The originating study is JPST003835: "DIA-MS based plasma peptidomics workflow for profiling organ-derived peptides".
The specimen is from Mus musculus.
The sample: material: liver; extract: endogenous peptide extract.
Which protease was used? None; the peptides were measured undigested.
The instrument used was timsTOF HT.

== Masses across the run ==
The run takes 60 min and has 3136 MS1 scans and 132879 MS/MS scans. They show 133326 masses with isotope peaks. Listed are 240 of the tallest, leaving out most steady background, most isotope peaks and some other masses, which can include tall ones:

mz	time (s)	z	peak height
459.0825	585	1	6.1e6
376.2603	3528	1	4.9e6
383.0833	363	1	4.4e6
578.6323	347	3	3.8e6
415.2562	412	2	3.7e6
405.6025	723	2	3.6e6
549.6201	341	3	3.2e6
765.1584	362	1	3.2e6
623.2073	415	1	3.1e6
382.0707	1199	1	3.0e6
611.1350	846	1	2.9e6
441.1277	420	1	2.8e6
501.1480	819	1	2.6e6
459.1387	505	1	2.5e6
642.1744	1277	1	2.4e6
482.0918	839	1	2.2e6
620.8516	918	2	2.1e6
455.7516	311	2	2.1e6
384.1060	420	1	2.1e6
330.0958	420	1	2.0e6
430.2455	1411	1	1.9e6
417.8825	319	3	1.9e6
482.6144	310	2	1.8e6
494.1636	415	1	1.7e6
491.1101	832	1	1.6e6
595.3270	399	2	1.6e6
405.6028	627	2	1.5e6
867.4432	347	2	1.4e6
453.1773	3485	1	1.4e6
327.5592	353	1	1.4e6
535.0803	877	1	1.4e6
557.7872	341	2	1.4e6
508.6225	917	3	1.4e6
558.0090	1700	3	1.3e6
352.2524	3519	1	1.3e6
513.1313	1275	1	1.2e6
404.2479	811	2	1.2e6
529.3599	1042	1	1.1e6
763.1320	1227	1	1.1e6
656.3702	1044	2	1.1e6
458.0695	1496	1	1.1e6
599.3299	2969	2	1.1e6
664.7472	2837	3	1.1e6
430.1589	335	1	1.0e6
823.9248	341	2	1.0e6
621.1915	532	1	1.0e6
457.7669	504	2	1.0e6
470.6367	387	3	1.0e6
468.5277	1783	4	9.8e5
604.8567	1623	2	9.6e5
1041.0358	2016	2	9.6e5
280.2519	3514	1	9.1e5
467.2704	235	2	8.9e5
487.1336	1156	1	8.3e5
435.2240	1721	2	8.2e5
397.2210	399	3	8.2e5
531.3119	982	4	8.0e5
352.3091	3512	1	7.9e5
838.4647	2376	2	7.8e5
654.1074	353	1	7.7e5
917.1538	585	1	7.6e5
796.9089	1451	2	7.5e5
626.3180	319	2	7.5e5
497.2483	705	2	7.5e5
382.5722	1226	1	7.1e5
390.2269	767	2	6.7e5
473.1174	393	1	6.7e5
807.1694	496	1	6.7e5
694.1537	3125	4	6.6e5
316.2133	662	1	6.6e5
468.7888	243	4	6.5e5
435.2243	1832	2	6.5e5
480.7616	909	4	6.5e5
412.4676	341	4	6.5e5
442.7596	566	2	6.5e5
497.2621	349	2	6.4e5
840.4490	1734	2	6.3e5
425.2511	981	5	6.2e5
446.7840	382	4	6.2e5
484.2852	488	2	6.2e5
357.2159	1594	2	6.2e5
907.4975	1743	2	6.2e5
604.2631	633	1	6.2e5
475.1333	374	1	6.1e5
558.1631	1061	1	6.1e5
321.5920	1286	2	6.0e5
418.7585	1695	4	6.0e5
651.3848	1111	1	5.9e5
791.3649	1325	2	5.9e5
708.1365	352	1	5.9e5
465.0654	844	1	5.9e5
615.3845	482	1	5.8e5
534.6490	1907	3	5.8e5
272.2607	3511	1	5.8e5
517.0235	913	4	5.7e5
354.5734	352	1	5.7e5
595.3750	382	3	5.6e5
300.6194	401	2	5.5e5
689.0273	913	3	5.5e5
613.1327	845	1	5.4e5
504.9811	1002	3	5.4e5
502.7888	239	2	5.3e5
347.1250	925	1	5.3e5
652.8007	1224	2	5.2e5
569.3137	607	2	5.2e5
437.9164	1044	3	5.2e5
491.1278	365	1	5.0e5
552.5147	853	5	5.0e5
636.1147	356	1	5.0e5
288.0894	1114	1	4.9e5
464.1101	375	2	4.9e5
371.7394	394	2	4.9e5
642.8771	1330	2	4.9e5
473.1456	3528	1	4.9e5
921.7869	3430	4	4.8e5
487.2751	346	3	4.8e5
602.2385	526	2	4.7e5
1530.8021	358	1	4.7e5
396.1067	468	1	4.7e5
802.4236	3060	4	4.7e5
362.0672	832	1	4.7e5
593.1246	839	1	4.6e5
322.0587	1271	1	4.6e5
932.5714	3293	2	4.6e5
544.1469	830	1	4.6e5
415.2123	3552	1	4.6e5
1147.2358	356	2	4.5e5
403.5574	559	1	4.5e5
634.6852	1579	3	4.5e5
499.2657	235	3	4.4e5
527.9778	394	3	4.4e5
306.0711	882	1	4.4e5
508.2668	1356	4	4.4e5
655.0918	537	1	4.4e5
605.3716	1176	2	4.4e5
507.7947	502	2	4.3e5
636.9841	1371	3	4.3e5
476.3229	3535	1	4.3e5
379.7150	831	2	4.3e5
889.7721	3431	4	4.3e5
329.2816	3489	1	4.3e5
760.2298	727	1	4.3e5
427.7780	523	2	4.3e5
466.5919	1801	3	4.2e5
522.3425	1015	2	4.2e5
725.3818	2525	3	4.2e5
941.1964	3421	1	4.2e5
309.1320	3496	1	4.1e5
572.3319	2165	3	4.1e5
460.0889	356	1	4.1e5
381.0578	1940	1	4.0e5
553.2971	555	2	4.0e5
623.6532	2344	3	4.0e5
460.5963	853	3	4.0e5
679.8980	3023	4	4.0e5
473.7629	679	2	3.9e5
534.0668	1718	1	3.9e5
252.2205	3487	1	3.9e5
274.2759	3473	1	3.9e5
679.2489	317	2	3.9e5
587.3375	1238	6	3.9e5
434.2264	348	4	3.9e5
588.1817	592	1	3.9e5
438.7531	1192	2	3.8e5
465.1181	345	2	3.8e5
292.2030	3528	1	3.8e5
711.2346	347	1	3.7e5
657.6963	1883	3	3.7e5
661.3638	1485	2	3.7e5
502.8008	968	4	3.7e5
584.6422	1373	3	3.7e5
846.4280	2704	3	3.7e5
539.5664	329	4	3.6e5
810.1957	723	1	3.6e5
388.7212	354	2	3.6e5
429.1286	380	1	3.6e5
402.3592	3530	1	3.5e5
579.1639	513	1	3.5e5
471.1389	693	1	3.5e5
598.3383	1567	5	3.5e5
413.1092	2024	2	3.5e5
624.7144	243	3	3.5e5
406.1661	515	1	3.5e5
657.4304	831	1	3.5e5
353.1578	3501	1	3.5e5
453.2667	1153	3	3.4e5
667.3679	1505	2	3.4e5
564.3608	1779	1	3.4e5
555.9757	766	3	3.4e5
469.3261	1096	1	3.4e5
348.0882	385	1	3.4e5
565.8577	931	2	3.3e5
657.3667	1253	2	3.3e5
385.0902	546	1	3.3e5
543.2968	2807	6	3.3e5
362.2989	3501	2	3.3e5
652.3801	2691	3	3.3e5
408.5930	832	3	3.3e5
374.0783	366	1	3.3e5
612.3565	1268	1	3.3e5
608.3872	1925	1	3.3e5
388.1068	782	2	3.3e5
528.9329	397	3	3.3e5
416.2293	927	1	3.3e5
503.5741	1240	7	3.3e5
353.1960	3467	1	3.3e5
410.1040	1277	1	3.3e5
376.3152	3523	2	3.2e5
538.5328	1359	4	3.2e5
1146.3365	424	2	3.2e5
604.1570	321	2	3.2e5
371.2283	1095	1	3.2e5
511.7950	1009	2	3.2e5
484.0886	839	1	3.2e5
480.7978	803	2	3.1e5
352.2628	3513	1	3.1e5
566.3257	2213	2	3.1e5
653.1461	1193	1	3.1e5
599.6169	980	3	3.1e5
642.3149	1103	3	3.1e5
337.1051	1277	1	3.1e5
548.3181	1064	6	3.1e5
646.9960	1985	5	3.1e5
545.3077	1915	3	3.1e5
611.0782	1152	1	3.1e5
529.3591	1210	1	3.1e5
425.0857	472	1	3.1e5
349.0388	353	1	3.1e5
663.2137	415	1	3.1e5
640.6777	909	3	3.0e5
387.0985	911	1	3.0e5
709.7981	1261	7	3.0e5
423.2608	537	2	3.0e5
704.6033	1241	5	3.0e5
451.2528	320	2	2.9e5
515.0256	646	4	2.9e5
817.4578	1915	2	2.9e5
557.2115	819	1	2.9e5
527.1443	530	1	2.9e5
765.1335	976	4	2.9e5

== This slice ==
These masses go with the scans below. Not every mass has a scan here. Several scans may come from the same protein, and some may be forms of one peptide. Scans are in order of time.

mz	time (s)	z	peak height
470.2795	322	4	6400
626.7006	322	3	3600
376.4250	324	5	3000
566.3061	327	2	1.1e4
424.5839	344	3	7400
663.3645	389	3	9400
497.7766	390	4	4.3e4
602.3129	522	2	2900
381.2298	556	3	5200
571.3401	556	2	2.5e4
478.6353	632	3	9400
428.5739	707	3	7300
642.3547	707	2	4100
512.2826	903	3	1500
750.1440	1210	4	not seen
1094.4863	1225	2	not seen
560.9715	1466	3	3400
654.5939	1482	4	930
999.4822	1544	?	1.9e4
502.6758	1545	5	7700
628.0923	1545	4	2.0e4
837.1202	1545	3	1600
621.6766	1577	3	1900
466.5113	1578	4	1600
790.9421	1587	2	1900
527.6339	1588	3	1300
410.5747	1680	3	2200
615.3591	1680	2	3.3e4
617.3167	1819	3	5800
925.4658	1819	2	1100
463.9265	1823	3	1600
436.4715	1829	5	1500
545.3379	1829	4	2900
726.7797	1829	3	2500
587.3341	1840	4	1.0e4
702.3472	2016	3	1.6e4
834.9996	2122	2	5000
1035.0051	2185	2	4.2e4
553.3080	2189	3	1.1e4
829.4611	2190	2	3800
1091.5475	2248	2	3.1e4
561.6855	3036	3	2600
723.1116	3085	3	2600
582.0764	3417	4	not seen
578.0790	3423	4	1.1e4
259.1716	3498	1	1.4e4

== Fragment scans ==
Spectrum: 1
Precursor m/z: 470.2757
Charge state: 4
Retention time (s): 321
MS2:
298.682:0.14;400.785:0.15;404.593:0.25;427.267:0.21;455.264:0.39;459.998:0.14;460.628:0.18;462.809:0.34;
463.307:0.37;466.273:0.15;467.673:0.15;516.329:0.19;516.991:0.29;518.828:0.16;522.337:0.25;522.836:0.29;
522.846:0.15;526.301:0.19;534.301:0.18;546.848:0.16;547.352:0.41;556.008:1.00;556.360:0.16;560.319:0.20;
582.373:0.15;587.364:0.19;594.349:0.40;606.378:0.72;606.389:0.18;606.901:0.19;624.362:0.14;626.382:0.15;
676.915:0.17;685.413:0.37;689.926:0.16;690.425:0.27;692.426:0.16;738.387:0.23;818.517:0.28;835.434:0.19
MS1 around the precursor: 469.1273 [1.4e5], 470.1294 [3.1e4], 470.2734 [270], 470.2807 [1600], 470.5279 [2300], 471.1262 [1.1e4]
Putative peptide: PDPAKSAPAPKKGSKKAVT - probable
Protein: Histone H2B type 2-B (H2bc18, Q64525)
Ion assignments: 404.593 -> y12 3+ | 455.264 -> int. PAKSA | 522.337 -> y10 2+ | 522.836 -> y10 2+ M+1 | 556.008 -> y17 3+ | 594.349 -> y18 3+ | 606.378 -> y12 2+ | 676.915 -> y14-NH3 2+ | 685.413 -> y14 2+ | 690.425 -> y7 | 818.517 -> y8 | 835.434 -> b9

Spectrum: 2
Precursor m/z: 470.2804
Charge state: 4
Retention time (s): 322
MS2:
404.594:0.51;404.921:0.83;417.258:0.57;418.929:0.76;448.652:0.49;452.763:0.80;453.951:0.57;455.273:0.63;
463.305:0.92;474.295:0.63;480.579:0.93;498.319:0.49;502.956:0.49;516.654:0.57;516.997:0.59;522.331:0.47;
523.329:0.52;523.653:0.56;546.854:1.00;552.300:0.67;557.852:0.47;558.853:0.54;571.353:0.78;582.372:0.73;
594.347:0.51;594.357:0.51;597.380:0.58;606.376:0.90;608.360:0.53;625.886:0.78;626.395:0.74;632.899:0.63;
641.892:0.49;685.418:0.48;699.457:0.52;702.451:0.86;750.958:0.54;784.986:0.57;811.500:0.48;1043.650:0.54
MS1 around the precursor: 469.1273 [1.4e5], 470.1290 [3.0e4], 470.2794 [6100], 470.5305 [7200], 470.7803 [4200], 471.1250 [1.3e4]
Same precursor as scan 1 and at about the same time. Shared peaks include that scan's y10 2+, y12 2+, y12 3+, y14 2+ and y18 3+.
Putative peptide: PDPAKSAPAPKKGSKKAVT - probable
Protein: Histone H2B type 2-B (H2bc18, Q64525)
Ion assignments: 404.594 -> y12 3+ | 417.258 -> y17 4+ | 522.331 -> y10 2+ | 523.653 -> y16 3+ | 557.852 -> y11 2+ | 594.347 -> y18 3+ | 597.380 -> y12-H2O 2+ | 606.376 -> y12 2+ | 626.395 -> int. PKKGSK | 632.899 -> y13-H2O 2+ | 641.892 -> y13 2+ | 685.418 -> y14 2+ | 784.986 -> y16 2+ | 1043.650 -> y10

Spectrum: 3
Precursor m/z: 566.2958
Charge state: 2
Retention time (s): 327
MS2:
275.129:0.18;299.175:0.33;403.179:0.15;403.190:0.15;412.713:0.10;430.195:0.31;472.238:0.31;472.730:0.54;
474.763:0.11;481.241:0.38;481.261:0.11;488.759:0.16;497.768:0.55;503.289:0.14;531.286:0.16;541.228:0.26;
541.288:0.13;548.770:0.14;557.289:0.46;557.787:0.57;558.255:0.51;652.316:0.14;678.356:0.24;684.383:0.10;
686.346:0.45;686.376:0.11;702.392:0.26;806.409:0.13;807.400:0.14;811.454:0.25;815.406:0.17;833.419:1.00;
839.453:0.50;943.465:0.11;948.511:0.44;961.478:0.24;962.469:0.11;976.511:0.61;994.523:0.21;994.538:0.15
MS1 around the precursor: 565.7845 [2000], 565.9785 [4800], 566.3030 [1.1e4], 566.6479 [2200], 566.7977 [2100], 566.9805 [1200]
Putative peptide: GLQFKQHHH - confident
Protein: NADH dehydrogenase [ubiquinone] iron-sulfur protein 6, mitochondrial (Ndufs6, P52503)
Ion assignments: 299.175 -> b3 | 430.195 -> y3 | 472.730 -> y7-NH3 2+ | 481.241 -> y7 2+ | 488.759 -> b8 2+ | 541.228 -> y4-NH3 | 541.288 -> int. FKQH | 557.289 -> p-H2O 2+ | 557.787 -> p-NH3 2+ | 558.255 -> y4 | 684.383 -> b6-H2O | 686.346 -> y5 | 702.392 -> b6 | 811.454 -> a7 | 833.419 -> y6 | 839.453 -> b7 | 948.511 -> a8 | 961.478 -> y7 | 976.511 -> b8

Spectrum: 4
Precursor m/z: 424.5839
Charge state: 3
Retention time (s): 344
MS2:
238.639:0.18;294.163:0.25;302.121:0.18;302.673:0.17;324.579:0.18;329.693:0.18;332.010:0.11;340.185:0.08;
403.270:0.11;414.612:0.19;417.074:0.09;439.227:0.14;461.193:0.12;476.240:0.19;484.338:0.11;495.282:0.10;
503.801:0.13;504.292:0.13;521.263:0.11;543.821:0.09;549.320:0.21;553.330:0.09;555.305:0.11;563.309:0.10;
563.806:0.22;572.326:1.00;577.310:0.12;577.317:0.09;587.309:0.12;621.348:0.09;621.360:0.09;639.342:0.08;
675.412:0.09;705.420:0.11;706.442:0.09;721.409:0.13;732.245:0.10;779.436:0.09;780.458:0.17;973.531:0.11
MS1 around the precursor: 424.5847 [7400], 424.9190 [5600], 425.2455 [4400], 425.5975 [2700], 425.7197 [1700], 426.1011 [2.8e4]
Putative peptide: KHRAQVIYTR - confident
Protein: Small ribosomal subunit protein eS25 (Rps25, P62852)
Ion assignments: 238.639 -> b4-NH3 2+ | 302.673 -> b5-NH3 2+ | 439.227 -> y3 | 495.282 -> y8-NH3 2+ | 503.801 -> y8 2+ | 549.320 -> b9 2+ | 563.309 -> y9-H2O 2+ | 563.806 -> y9-NH3 2+ | 572.326 -> y9 2+ | 621.360 -> b5 | 779.436 -> y6

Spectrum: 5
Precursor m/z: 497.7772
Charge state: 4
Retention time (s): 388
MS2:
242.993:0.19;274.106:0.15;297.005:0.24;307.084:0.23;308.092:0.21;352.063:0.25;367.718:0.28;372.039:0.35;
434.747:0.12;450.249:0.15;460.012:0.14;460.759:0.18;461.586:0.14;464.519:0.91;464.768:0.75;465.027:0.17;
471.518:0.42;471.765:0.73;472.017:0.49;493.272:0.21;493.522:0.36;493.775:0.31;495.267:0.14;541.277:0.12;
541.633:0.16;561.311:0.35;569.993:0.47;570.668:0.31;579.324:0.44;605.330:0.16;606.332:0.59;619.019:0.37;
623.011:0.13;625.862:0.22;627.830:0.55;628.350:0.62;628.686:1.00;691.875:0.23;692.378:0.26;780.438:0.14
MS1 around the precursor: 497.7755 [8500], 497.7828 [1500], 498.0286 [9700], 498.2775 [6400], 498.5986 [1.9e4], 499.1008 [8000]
Putative peptide: ARSYKKMESKKRELFS - probable
Protein: Thiol S-methyltransferase TMT1B (Tmt1b, Q9DD20)
Ion assignments: 367.718 -> b6 2+ | 461.586 -> y11 3+ | 493.272 -> p-H2O 4+ | 493.522 -> p-NH3 4+ | 493.775 -> p-NH3 4+ M+1 | 541.277 -> b9 2+ | 541.633 -> b13 3+ | 579.324 -> b14 3+ | 605.330 -> b10 2+ | 606.332 -> b5 | 627.830 -> y10 2+ | 628.350 -> b15 3+ | 628.686 -> b15 3+ M+1 | 691.875 -> y11 2+ | 692.378 -> y11 2+ M+1

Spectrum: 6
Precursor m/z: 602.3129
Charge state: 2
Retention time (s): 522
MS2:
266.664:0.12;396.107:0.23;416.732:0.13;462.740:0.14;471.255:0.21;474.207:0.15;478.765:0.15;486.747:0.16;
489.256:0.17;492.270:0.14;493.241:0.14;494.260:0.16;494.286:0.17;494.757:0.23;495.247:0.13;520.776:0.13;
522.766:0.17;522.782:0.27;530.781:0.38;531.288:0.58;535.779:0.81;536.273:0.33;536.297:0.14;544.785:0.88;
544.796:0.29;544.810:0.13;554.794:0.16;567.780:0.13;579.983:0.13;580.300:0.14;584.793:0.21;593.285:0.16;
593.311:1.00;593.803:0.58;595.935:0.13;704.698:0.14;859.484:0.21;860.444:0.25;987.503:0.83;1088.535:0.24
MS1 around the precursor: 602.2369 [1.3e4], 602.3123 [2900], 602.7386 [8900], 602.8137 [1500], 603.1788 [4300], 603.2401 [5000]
Putative peptide: DTQKRMVQTP - probable
Protein: Selenocysteine-specific elongation factor (Eefsec, Q9JHW4)
Ion assignments: 494.260 -> b8 2+ | 535.779 -> b9-H2O 2+ | 536.273 -> b9-NH3 2+ | 544.785 -> b9 2+ | 544.796 -> y9 2+ | 593.311 -> p-H2O 2+ | 593.803 -> p-NH3 2+ | 859.484 -> y7 | 987.503 -> b8 | 1088.535 -> b9

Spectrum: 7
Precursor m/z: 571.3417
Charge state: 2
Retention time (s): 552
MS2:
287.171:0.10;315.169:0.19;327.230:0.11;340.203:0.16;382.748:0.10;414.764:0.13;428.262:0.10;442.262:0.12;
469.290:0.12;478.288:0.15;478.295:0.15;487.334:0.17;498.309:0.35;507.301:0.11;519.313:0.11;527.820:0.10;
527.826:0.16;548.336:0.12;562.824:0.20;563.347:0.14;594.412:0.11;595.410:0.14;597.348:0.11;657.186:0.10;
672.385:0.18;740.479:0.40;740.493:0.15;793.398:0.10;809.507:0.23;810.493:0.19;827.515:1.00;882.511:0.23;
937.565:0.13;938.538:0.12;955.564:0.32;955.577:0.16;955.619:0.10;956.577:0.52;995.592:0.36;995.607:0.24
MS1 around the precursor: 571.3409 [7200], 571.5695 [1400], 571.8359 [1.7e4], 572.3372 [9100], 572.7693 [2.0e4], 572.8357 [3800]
Putative peptide: SVQSPRKVLQ - confident
Protein: Thiol S-methyltransferase TMT1B (Tmt1b, Q9DD20)
Ion assignments: 287.171 -> a3 | 315.169 -> b3 | 469.290 -> y8-H2O 2+ | 478.288 -> y8 2+ | 498.309 -> b9 2+ | 519.313 -> y9-NH3 2+ | 527.820 -> y9 2+ | 562.824 -> p-NH3 2+ | 594.412 -> int. PRKVL | 740.479 -> y6 | 809.507 -> y7-H2O | 810.493 -> y7-NH3 | 827.515 -> y7 | 882.511 -> b8 | 937.565 -> y8-H2O | 938.538 -> y8-NH3 | 955.564 -> y8 | 995.607 -> b9

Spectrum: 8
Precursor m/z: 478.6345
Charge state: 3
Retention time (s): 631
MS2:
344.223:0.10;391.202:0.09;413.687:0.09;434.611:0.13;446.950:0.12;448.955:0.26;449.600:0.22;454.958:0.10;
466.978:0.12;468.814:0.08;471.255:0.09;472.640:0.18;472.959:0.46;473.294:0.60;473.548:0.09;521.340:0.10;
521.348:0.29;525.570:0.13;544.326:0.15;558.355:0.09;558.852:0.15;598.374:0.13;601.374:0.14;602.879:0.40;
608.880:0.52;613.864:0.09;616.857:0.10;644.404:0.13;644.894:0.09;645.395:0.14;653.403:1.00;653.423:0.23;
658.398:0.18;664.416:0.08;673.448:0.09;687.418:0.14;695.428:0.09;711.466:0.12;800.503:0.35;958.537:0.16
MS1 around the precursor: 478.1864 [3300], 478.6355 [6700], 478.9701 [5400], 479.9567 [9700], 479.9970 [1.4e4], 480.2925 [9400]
Putative peptide: KTYLKLNNKKLA - probable
Protein: Regulator of microtubule dynamics protein 1 (Rmdn1, Q9DCV4)
Ion assignments: 472.959 -> p-NH3 3+ | 473.294 -> p-NH3 3+ M+1 | 521.340 -> y9 2+ | 602.879 -> y10 2+ | 644.894 -> y11-NH3 2+ | 653.403 -> y11 2+ | 664.416 -> b11-NH3 2+ | 687.418 -> y6 | 800.503 -> y7 | 958.537 -> b8-NH3

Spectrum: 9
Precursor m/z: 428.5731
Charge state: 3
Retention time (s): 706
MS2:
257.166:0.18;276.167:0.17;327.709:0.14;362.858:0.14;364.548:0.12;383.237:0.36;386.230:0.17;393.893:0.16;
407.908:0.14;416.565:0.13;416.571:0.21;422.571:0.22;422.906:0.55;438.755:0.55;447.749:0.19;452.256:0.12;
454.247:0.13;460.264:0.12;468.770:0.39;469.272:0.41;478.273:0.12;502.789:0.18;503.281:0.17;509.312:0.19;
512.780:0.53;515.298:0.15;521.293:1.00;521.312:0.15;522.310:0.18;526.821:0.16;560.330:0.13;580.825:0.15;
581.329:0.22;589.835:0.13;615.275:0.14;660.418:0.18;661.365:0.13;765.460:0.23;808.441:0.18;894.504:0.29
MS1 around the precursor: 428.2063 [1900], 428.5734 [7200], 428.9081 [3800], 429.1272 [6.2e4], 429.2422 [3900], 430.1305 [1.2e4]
Putative peptide: ELFEKQKFKS - confident
Protein: Betaine--homocysteine S-methyltransferase 1 (Bhmt, O35490)
Ion assignments: 383.237 -> y6 2+ | 422.571 -> p-H2O 3+ | 422.906 -> p-NH3 3+ | 438.755 -> y7-H2O 2+ | 447.749 -> y7 2+ | 452.256 -> b7 2+ | 509.312 -> y4 | 512.780 -> y8-NH3 2+ | 521.293 -> y8 2+ | 580.825 -> b9-H2O 2+ | 581.329 -> b9-NH3 2+ | 589.835 -> b9 2+ | 765.460 -> y6 | 894.504 -> y7

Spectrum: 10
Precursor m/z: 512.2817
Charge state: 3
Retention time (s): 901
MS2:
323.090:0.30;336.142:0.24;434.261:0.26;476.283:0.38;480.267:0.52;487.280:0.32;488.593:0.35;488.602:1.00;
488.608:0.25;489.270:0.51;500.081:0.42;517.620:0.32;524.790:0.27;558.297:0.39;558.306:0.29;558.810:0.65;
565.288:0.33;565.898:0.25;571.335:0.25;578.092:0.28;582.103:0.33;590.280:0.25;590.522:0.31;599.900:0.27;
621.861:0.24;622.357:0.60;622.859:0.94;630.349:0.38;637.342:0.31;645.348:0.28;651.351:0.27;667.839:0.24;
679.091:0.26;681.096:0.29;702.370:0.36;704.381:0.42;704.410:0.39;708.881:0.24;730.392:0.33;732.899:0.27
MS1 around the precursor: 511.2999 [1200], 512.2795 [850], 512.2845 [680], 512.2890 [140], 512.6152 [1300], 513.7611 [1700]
Putative peptide: AGYKGRVTGWGNLR - probable
Protein: Prothrombin (F2, P19221)
Ion assignments: 488.602 -> y13 3+ | 558.297 -> b11-H2O 2+ | 558.306 -> y10 2+ | 622.357 -> y11 2+ | 645.348 -> y5 | 702.370 -> y6

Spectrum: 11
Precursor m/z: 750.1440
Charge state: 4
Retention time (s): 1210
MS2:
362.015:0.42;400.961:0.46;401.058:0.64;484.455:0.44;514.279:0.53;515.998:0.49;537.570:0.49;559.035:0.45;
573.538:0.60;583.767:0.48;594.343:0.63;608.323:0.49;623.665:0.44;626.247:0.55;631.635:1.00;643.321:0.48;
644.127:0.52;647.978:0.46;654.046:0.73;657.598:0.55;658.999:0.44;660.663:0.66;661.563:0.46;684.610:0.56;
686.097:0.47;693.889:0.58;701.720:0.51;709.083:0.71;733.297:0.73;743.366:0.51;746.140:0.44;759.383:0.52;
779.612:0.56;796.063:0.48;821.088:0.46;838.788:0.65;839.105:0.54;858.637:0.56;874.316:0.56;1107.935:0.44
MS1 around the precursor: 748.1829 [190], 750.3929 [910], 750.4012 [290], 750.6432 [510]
Putative peptide: unassigned

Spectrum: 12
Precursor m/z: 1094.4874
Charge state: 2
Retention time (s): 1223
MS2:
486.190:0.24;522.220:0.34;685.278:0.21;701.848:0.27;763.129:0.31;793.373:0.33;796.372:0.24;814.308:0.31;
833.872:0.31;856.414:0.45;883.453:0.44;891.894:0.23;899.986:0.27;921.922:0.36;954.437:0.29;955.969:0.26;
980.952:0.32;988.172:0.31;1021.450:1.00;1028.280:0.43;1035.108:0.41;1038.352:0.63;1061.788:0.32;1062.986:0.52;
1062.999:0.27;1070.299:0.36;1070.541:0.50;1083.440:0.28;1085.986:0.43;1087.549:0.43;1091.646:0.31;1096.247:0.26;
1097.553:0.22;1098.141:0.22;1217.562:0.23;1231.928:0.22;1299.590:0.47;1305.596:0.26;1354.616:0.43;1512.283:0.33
Putative peptide: (+42.01)-GEDAAQAEKFQHPNTDM(+15.99)LQ - probable
Protein: Caveolae-associated protein 2 (Cavin2, Q63918)
Ion assignments: 486.190 -> b5 | 522.220 -> y4 | 685.278 -> b7 | 814.308 -> b8 | 833.872 -> b15 2+ | 1021.450 -> b18 2+ | 1085.986 -> p-NH3 2+ | 1217.562 -> b11 | 1354.616 -> b12

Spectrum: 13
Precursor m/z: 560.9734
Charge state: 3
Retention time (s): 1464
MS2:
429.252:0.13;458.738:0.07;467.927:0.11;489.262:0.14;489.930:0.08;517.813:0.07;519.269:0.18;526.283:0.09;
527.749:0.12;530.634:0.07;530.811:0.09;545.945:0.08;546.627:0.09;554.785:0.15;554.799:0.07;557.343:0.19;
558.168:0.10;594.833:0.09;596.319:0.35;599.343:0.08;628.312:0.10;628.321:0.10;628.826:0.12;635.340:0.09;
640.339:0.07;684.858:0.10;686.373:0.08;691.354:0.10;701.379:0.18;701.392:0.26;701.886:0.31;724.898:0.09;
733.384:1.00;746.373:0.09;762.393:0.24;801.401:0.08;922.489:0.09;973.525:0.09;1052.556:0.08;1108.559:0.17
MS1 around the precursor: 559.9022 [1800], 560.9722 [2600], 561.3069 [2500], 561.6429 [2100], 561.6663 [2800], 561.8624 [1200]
Putative peptide: SKPIFAKM(+15.99)AFWNPK - confident
Protein: Glutathione S-transferase Mu 2 (Gstm2, P15626)
Ion assignments: 429.252 -> int. PIFA | 489.262 -> y12 3+ | 519.269 -> y8 2+ | 554.785 -> y9 2+ | 557.343 -> int. PIFAK | 596.319 -> y10-CH4SO 2+ | 628.321 -> y10 2+ | 628.826 -> y10 2+ M+1 | 684.858 -> y11 2+ | 691.354 -> y5 | 701.392 -> y12-CH4SO 2+ | 733.384 -> y12 2+ | 762.393 -> y6 | 973.525 -> b9-NH3 | 1108.559 -> y9

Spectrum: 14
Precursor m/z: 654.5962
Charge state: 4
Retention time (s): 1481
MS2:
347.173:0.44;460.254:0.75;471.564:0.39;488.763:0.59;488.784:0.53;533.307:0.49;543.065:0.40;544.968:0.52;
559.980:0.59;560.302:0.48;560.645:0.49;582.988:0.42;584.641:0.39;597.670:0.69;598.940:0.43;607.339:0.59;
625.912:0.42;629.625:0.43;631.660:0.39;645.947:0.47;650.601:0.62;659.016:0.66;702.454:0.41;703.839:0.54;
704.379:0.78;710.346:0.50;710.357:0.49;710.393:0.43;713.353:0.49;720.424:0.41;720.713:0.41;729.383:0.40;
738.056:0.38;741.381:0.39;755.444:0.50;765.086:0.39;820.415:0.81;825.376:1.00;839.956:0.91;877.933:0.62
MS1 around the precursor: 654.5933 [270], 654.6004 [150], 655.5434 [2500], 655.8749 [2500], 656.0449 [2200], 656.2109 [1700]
Putative peptide: FEKKSLKDTTEKELLDSYIDGR - probable
Protein: Prothrombin (F2, P19221)
Ion assignments: 347.173 -> y3 | 460.254 -> y4 | 488.784 -> b8 2+ | 533.307 -> b4 | 559.980 -> b14 3+ | 597.670 -> b15 3+ | 710.346 -> y6 | 710.357 -> y12-H2O 2+ | 820.415 -> y14 2+ | 825.376 -> y7 | 877.933 -> y15 2+

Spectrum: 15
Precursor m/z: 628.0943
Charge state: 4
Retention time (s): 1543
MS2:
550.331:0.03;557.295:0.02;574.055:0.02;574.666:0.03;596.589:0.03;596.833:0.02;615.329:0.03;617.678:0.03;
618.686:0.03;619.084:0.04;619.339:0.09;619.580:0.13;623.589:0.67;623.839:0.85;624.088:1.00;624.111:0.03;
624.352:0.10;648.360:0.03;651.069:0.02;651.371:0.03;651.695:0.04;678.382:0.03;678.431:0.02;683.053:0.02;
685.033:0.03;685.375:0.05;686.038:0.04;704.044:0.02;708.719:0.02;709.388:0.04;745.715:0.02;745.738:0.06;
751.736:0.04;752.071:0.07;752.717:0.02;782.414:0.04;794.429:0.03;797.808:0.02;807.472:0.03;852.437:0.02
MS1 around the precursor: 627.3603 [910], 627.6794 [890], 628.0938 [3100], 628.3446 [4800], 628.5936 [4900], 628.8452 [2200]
Putative peptide: QKEATTEQQLRELFEKQKFK - confident
Protein: Betaine--homocysteine S-methyltransferase 1 (Bhmt, O35490)
Ion assignments: 550.331 -> y4 | 574.666 -> y13 3+ | 617.678 -> y14 3+ | 623.589 -> p-H2O 4+ | 623.839 -> p-NH3 4+ | 624.088 -> p-NH3 4+ M+1 | 651.371 -> y15 3+ | 678.431 -> y5 | 685.033 -> y16 3+ | 708.719 -> y17 3+ | 751.736 -> y18 3+ | 752.071 -> y18 3+ M+1 | 794.429 -> y19 3+ | 807.472 -> y6

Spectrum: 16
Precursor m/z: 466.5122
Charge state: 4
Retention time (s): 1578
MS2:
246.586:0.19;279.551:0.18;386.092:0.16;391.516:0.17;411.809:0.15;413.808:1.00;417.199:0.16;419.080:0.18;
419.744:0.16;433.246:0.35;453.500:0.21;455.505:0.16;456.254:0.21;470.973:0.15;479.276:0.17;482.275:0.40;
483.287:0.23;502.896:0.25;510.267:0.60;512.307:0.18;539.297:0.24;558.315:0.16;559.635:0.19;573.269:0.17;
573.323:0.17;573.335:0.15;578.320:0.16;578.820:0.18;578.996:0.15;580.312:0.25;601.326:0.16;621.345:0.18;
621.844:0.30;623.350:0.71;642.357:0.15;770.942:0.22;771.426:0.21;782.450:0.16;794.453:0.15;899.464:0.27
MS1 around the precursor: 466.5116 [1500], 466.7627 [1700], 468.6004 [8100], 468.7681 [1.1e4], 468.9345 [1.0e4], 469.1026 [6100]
Putative peptide: (-17.03)-QLRELFEKQKFKSAQ - probable
Protein: Betaine--homocysteine S-methyltransferase 1 (Bhmt, O35490)
Ion assignments: 433.246 -> y4 | 482.275 -> a4 | 510.267 -> b4 | 578.320 -> b9 2+ | 578.820 -> b9 2+ M+1 | 580.312 -> y5 | 623.350 -> b5 | 642.357 -> b10 2+ | 770.942 -> b12-H2O 2+ | 771.426 -> b12-NH3 2+ | 899.464 -> b7

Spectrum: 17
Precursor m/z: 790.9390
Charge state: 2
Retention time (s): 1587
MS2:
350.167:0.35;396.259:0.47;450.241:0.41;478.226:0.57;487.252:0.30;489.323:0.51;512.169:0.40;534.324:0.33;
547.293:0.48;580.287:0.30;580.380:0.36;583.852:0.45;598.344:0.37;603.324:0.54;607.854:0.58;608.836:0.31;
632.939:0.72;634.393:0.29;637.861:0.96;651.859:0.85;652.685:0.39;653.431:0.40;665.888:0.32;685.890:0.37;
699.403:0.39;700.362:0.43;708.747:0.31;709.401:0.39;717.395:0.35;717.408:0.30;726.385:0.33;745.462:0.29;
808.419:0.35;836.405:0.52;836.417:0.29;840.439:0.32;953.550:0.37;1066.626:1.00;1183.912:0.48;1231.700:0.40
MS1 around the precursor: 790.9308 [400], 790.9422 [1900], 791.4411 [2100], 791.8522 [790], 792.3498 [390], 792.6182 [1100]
Putative peptide: SYVQEKTAGKPILF - probable
Protein: Ceramide transfer protein (Cert1, Q9EQG9)
Ion assignments: 350.167 -> b3 | 396.259 -> int. GKPI | 478.226 -> b4 | 487.252 -> int. QEKT | 607.854 -> y11-NH3 2+ | 651.859 -> b12 2+ | 665.888 -> y12 2+ | 699.403 -> b13-H2O 2+ | 745.462 -> y7 | 808.419 -> a7 | 836.417 -> b7 | 1231.700 -> y11

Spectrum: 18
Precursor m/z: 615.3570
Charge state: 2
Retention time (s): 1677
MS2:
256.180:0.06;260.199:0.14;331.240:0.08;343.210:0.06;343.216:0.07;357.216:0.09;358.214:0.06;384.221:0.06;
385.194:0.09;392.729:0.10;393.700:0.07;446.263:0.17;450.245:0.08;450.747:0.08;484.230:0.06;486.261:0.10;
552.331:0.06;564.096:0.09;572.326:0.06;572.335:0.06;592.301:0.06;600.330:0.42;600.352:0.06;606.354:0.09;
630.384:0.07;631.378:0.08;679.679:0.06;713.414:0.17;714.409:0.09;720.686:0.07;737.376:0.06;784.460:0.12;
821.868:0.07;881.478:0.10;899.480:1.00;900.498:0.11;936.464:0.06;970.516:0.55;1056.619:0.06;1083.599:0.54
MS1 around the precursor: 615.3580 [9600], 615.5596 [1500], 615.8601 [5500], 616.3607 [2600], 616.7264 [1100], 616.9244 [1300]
Putative peptide: VRMNVLADALK - confident
Protein: Small ribosomal subunit protein uS8 (Rps15a, P62245)
Ion assignments: 256.180 -> b2 | 260.199 -> y2 | 331.240 -> y3 | 357.216 -> b6 2+ | 384.221 -> b7-NH3 2+ | 392.729 -> b7 2+ | 446.263 -> y4 | 450.245 -> b8 2+ | 450.747 -> b8 2+ M+1 | 484.230 -> b4-NH3 | 572.335 -> a5 | 600.330 -> b5 | 606.354 -> p-H2O 2+ | 630.384 -> y6 | 713.414 -> b6 | 784.460 -> b7 | 881.478 -> b8-H2O | 899.480 -> b8 | 970.516 -> b9 | 1083.599 -> b10

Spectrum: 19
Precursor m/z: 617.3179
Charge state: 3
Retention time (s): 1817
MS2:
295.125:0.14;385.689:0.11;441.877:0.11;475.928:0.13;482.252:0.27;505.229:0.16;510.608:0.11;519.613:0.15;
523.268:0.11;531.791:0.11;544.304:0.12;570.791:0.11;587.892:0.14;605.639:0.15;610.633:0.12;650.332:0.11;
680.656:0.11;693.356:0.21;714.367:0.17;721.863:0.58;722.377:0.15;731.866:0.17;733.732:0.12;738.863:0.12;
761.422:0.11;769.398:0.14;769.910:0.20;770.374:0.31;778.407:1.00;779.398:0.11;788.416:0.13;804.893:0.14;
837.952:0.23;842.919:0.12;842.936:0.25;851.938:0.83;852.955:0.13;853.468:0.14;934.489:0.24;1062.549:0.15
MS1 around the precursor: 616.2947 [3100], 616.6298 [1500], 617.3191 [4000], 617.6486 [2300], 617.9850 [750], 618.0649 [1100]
Putative peptide: QKEATTEQQLRELFE - probable
Protein: Betaine--homocysteine S-methyltransferase 1 (Bhmt, O35490)
Ion assignments: 295.125 -> y2 | 385.689 -> b7-H2O 2+ | 523.268 -> y8-NH3 2+ | 531.791 -> y8 2+ | 570.791 -> b10-NH3 2+ | 693.356 -> y5 | 721.863 -> b12 2+ | 769.398 -> b13-H2O 2+ | 770.374 -> b7-H2O | 778.407 -> b13 2+ | 788.416 -> y6-H2O | 842.936 -> b14-H2O 2+ | 851.938 -> b14 2+ | 934.489 -> y7 | 1062.549 -> y8

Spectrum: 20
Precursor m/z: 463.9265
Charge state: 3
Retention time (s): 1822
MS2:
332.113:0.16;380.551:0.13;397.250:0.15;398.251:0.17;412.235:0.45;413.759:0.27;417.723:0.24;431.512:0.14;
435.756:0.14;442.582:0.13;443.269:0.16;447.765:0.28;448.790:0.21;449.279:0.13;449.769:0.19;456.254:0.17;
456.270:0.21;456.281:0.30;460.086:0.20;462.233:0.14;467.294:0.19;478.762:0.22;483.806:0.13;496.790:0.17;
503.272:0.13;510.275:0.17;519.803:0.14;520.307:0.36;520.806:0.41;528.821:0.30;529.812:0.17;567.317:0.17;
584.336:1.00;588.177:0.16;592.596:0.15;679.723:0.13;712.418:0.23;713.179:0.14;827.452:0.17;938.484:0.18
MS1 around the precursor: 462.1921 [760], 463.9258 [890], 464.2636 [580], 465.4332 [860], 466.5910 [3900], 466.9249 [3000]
Putative peptide: RWIQKVIDQFG - likely
Protein: Prothrombin (F2, P19221), if the peptide is right
Ion assignments: 397.250 -> b6-H2O 2+ | 456.270 -> b3 | 456.281 -> int. KVID | 520.307 -> b8 2+ | 520.806 -> b8 2+ M+1 | 584.336 -> b4 | 712.418 -> b5

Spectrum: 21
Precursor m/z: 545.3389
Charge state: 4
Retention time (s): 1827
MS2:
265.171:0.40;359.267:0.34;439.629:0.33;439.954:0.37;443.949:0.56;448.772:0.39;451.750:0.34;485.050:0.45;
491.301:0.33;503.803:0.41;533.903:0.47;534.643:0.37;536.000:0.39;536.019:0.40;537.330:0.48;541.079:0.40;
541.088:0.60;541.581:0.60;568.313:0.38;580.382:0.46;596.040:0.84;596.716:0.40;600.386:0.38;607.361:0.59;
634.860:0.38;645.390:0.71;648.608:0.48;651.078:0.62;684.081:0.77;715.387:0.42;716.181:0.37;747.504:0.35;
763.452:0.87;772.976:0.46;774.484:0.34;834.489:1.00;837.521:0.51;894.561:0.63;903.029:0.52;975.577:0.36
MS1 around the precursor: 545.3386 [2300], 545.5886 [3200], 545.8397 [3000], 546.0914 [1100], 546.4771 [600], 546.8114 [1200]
Putative peptide: KTYLKLNNKKLAAFWLVK - probable
Protein: Regulator of microtubule dynamics protein 1 (Rmdn1, Q9DCV4)
Ion assignments: 359.267 -> y3 | 541.079 -> p-NH3 4+ | 596.040 -> y15 3+ | 607.361 -> b15 3+ | 684.081 -> y17 3+ | 763.452 -> y6 | 772.976 -> y13 2+ | 834.489 -> y7 | 975.577 -> b8

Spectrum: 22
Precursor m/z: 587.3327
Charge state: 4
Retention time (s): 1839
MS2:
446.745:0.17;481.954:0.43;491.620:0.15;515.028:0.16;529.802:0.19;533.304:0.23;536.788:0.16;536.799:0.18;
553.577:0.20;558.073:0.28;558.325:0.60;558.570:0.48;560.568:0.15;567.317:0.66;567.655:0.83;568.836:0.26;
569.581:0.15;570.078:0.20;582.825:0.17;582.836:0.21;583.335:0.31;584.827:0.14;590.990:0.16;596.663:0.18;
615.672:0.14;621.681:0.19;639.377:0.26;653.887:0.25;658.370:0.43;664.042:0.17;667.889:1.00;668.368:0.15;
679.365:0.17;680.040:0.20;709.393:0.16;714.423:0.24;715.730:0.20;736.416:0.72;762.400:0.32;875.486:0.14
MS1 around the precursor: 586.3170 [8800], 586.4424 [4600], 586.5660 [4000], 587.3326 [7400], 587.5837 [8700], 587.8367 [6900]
Putative peptide: (+42.01)-AGRRVNVNVGVLGHIDSGKTALA - probable
Protein: Selenocysteine-specific elongation factor (Eefsec, Q9JHW4)
Ion assignments: 446.745 -> b8-NH3 2+ | 533.304 -> b10 2+ | 567.317 -> b16 3+ | 567.655 -> b16 3+ M+1 | 582.825 -> p-H2O 4+ | 582.836 -> b11 2+ | 639.377 -> b12 2+ | 667.889 -> b13 2+ | 679.365 -> b6-NH3 | 736.416 -> b14 2+ | 762.400 -> y8 | 875.486 -> y9

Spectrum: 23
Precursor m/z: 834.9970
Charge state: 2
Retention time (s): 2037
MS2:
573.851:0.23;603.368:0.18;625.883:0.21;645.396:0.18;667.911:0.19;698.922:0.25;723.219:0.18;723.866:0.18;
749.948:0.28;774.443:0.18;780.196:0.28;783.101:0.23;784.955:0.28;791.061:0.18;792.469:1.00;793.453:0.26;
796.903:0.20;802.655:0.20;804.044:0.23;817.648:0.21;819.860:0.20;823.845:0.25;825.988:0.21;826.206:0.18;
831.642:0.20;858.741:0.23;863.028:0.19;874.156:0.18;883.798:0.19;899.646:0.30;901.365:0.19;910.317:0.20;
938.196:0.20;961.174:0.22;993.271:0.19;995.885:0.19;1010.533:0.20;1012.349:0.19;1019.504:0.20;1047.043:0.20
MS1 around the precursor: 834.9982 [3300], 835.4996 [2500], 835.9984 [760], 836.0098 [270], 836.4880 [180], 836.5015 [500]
Putative peptide: no peptide assigned

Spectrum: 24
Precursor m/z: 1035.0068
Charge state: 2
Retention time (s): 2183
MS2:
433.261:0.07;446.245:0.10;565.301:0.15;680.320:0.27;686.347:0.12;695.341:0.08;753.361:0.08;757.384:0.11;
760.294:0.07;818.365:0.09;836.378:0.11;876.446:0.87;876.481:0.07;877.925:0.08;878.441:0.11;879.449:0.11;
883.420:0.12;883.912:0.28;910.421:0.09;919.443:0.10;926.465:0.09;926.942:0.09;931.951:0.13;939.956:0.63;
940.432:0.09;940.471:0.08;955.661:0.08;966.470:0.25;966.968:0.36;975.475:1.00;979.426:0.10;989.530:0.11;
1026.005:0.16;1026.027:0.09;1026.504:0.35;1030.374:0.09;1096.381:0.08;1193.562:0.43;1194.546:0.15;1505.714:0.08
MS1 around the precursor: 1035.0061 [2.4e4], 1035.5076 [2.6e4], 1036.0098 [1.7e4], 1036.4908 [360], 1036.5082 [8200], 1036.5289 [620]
Putative peptide: SNRSGMTTGSTLPVDGGFLAT - probable
Protein: L-xylulose reductase (Dcxr, Q91X52)
Ion assignments: 565.301 -> y6 | 680.320 -> y7 | 686.347 -> b14-H2O 2+ | 695.341 -> b14 2+ | 876.446 -> y9 | 883.420 -> b18 2+ | 939.956 -> b19 2+ | 966.470 -> b20-H2O 2+ | 966.968 -> b20-NH3 2+ | 975.475 -> b20 2+ | 979.426 -> b10 | 989.530 -> y10 | 1026.005 -> p-H2O 2+ | 1026.504 -> p-H2O 2+ M+1 | 1193.562 -> b12

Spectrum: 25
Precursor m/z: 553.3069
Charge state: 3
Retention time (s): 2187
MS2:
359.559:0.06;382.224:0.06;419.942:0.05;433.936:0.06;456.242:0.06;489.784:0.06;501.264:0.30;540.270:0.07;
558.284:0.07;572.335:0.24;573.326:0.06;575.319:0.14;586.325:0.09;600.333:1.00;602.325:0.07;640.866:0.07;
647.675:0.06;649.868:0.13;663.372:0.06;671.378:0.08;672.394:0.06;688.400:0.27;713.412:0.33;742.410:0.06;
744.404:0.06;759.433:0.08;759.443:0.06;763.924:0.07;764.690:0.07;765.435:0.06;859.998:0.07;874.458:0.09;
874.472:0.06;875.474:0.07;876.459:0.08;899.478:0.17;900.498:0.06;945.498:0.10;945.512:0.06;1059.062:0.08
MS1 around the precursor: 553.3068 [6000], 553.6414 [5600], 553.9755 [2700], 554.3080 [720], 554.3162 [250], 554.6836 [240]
Against scan 18, the neutral mass is about 428.20 Da heavier. The peaks in common include that scan's b5, b6 and b8. Shifted by that mass: scan 18's y2 to 688.400 (y6 here), y3 to 759.433 (y7 here), y4 to 874.458 (y8 here).
Putative peptide: VRMNVLADALKSINN - confident
Protein: Small ribosomal subunit protein uS8 (Rps15a, P62245)
Ion assignments: 501.264 -> b4 | 558.284 -> y5-NH3 | 572.335 -> a5 | 575.319 -> y5 | 600.333 -> b5 | 640.866 -> b12-H2O 2+ | 649.868 -> b12 2+ | 671.378 -> y6-NH3 | 688.400 -> y6 | 713.412 -> b6 | 742.410 -> y7-NH3 | 759.433 -> y7 | 874.458 -> y8 | 899.478 -> b8 | 945.498 -> y9

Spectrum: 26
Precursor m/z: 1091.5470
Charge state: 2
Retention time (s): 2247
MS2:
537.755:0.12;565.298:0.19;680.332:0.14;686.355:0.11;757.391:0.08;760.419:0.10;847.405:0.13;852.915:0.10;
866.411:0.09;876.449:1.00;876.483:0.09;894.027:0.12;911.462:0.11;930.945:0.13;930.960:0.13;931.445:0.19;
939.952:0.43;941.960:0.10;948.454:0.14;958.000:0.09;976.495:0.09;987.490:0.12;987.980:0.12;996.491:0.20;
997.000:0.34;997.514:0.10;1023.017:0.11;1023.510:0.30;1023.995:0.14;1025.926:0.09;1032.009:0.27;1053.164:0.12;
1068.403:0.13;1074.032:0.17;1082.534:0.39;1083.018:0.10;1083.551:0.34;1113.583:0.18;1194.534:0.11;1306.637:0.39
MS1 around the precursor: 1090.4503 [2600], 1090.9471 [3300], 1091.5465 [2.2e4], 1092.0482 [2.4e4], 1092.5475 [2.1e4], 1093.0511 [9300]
Compared with scan 24, the neutral mass is about 113.08 Da heavier. The peaks in common include scan 24's y6, y7 and y9. Shifted by that mass, divided by the ion's charge: scan 24's b12 to 1306.637 (b13 here), b18 2+ to 939.952 (b19 2+ here), b19 2+ to 996.491 (b20 2+ here), b20 2+ to 1032.009 (b21 2+ here).
Putative peptide: LSNRSGMTTGSTLPVDGGFLAT - probable
Protein: L-xylulose reductase (Dcxr, Q91X52)
Ion assignments: 537.755 -> b11-H2O 2+ | 565.298 -> y6 | 680.332 -> y7 | 847.405 -> b8 | 866.411 -> b18 2+ | 876.449 -> y9 | 930.945 -> b19-H2O 2+ | 931.445 -> b19-H2O 2+ M+1 | 939.952 -> b19 2+ | 948.454 -> b9 | 987.490 -> b20-H2O 2+ | 987.980 -> b20-NH3 2+ | 996.491 -> b20 2+ | 997.000 -> b20 2+ M+1 | 1023.017 -> b21-H2O 2+ | 1023.510 -> b21-NH3 2+ | 1032.009 -> b21 2+ | 1082.534 -> p-H2O 2+ | 1083.018 -> p-NH3 2+ | 1306.637 -> b13

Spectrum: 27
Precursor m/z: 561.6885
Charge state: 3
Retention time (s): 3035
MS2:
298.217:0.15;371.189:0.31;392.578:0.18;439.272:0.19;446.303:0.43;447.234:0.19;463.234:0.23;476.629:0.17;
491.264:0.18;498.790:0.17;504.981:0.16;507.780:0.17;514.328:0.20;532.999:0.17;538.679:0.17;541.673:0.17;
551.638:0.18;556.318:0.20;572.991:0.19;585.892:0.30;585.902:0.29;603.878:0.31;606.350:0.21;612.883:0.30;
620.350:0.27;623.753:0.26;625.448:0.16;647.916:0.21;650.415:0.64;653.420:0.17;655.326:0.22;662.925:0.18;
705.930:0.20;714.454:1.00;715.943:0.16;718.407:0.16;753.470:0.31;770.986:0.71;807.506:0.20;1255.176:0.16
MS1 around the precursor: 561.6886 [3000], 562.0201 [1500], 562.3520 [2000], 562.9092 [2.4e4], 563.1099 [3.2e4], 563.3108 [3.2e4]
Putative peptide: AALQELLSKGLIKLVS - probable
Protein: Small ribosomal subunit protein eS25 (Rps25, P62852)
Ion assignments: 371.189 -> int. LQE | 446.303 -> y4 | 476.629 -> y13 3+ | 514.328 -> y14 3+ | 585.892 -> y11 2+ | 650.415 -> y12 2+ | 705.930 -> y13-NH3 2+ | 714.454 -> y13 2+ | 770.986 -> y14 2+

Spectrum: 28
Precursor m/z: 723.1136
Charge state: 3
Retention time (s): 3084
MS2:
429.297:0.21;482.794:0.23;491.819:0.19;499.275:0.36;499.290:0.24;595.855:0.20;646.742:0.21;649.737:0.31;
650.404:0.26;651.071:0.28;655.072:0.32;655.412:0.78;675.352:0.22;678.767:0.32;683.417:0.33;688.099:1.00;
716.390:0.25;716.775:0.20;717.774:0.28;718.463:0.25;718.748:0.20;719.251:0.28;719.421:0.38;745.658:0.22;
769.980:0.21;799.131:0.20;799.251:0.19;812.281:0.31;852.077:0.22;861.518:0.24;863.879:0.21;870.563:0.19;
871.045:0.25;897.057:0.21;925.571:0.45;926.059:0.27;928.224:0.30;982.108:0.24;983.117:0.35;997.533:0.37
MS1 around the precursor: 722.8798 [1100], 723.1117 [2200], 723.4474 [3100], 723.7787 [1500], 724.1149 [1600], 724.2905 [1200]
Putative peptide: GSLARAALQELLSKGLIKLVS - probable
Protein: Small ribosomal subunit protein eS25 (Rps25, P62852)
Ion assignments: 429.297 -> y8 2+ | 499.275 -> b10 2+ | 650.404 -> y12 2+ | 861.518 -> b17 2+ | 925.571 -> b18 2+ | 982.108 -> b19 2+ | 997.533 -> b10

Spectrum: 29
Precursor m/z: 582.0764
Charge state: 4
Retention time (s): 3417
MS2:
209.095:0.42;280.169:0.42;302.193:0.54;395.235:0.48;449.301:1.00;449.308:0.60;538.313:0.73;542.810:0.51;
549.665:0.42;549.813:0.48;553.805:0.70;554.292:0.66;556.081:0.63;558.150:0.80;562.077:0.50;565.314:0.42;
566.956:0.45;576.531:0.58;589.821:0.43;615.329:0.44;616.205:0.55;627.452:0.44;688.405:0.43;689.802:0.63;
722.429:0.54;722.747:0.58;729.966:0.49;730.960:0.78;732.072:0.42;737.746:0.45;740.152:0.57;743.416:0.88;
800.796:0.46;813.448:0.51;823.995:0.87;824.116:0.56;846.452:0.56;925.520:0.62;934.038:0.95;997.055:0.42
Putative peptide: PM(+15.99)TLGYWDIRGLAHAIRLLL - probable
Protein: Glutathione S-transferase Mu 2 (Gstm2, P15626) (or a close relative)
Ion assignments: 449.301 -> y12 3+ | 549.665 -> y14 3+ | 566.956 -> b15 3+ | 627.452 -> y5 | 730.960 -> y13 2+ | 732.072 -> b19 3+ | 743.416 -> y19 3+ | 823.995 -> y14 2+ | 925.520 -> y16-NH3 2+ | 934.038 -> y16 2+

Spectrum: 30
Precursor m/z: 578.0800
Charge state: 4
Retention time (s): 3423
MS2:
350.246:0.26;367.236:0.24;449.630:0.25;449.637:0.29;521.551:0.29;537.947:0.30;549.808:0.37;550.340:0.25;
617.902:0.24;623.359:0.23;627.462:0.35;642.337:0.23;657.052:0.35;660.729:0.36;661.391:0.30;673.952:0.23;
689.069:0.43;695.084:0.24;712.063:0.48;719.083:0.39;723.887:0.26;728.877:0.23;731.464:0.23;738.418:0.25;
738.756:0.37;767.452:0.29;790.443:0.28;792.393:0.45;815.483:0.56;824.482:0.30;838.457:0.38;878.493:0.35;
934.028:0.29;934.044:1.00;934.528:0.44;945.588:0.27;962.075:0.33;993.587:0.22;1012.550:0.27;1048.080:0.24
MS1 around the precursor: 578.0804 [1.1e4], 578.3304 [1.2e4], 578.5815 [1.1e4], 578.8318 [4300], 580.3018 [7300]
Putative peptide: PMTLGYWDIRGLAHAIRLLL - possible
Protein: Glutathione S-transferase Mu 2 (Gstm2, P15626) (or a close relative), if the peptide is right
Ion assignments: 537.947 -> b14 3+ | 627.462 -> y5 | 660.729 -> y17 3+ | 728.877 -> b13-H2O 2+ | 815.483 -> y14-NH3 2+ | 934.044 -> y16 2+

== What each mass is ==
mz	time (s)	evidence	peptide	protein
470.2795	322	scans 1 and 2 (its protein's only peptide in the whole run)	PDPAKSAPAPKKGSKKAVT	H2bc18 (rests on one peptide)
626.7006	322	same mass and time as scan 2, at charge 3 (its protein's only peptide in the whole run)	PDPAKSAPAPKKGSKKAVT	H2bc18 (rests on one peptide)
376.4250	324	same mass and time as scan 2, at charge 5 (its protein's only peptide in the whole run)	PDPAKSAPAPKKGSKKAVT	H2bc18 (rests on one peptide)
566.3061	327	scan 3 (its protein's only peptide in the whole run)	GLQFKQHHH	Ndufs6 (rests on one peptide)
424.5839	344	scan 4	KHRAQVIYTR	Rps25
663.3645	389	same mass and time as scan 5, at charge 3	ARSYKKMESKKRELFS	Tmt1b
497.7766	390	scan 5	ARSYKKMESKKRELFS	Tmt1b
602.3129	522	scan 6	DTQKRMVQTP	Eefsec
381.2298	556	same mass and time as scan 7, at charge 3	SVQSPRKVLQ	Tmt1b
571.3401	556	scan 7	SVQSPRKVLQ	Tmt1b
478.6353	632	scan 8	KTYLKLNNKKLA	Rmdn1
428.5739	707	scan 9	ELFEKQKFKS	Bhmt
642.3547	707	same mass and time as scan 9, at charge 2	ELFEKQKFKS	Bhmt
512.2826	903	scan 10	AGYKGRVTGWGNLR	F2
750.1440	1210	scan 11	not assigned	-
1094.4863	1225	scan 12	(+42.01)-GEDAAQAEKFQHPNTDM(+15.99)LQ	Cavin2
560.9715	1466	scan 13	SKPIFAKM(+15.99)AFWNPK	Gstm2
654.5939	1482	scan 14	FEKKSLKDTTEKELLDSYIDGR	F2
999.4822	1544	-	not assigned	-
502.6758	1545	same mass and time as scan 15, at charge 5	QKEATTEQQLRELFEKQKFK	Bhmt
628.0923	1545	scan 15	QKEATTEQQLRELFEKQKFK	Bhmt
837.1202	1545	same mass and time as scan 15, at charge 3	QKEATTEQQLRELFEKQKFK	Bhmt
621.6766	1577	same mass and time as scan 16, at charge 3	(-17.03)-QLRELFEKQKFKSAQ	Bhmt
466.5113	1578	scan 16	(-17.03)-QLRELFEKQKFKSAQ	Bhmt
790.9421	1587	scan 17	SYVQEKTAGKPILF	Cert1
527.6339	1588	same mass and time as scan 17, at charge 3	SYVQEKTAGKPILF	Cert1
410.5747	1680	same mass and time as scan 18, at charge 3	VRMNVLADALK	Rps15a
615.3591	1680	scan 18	VRMNVLADALK	Rps15a
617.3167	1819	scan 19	QKEATTEQQLRELFE	Bhmt
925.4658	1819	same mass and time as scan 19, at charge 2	QKEATTEQQLRELFE	Bhmt
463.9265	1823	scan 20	RWIQKVIDQFG (uncertain)	F2, if the peptide is right
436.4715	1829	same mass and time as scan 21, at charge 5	KTYLKLNNKKLAAFWLVK	Rmdn1
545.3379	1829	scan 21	KTYLKLNNKKLAAFWLVK	Rmdn1
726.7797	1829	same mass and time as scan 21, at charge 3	KTYLKLNNKKLAAFWLVK	Rmdn1
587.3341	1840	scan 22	(+42.01)-AGRRVNVNVGVLGHIDSGKTALA	Eefsec
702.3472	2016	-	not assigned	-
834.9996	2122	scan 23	not assigned	-
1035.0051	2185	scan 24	SNRSGMTTGSTLPVDGGFLAT	Dcxr
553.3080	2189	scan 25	VRMNVLADALKSINN	Rps15a
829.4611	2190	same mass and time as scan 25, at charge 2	VRMNVLADALKSINN	Rps15a
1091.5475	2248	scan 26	LSNRSGMTTGSTLPVDGGFLAT	Dcxr
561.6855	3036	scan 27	AALQELLSKGLIKLVS	Rps25
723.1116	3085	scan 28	GSLARAALQELLSKGLIKLVS	Rps25
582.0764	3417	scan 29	PM(+15.99)TLGYWDIRGLAHAIRLLL	Gstm2 (or a close relative)
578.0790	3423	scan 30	PMTLGYWDIRGLAHAIRLLL (only a guess)	Gstm2 (or a close relative), if the peptide is right
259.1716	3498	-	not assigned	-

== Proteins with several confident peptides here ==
- Scans 4, 27 and 28: 3 peptides of Small ribosomal subunit protein eS25 (Rps25, P62852). These scans cover residues 81-111 of its 125 residues.
- Scans 5 and 7: 2 peptides of Thiol S-methyltransferase TMT1B (Tmt1b, Q9DD20). These scans cover residues 45-60 and 149-158 of its 244 residues.
- Scans 6 and 22: 2 peptides of Selenocysteine-specific elongation factor (Eefsec, Q9JHW4). These scans cover residues 2-24 and 574-583 of its 583 residues.
- Scans 8 and 21: 2 peptides of Regulator of microtubule dynamics protein 1 (Rmdn1, Q9DCV4). These scans cover residues 263-280 of its 305 residues.
- Scans 9, 15, 16 and 19: 4 peptides of Betaine--homocysteine S-methyltransferase 1 (Bhmt, O35490). These scans cover residues 385-407 of its 407 residues.
- Scans 10 and 14: 2 peptides of Prothrombin (F2, P19221). These scans cover residues 339-360 and 492-505 of its 618 residues. Scan 20 may belong here too.
- Scans 13 and 29: 2 peptides of Glutathione S-transferase Mu 2 (Gstm2, P15626). These scans cover residues 2-21 and 205-218 of its 218 residues. 1 of the peptides could also come from a close relative. Scan 30 may belong here too.
- Scans 18 and 25: 2 peptides of Small ribosomal subunit protein uS8 (Rps15a, P62245). These scans cover residues 2-16 of its 130 residues.
- Scans 24 and 26: 2 peptides of L-xylulose reductase (Dcxr, Q91X52). These scans cover residues 223-244 of its 244 residues.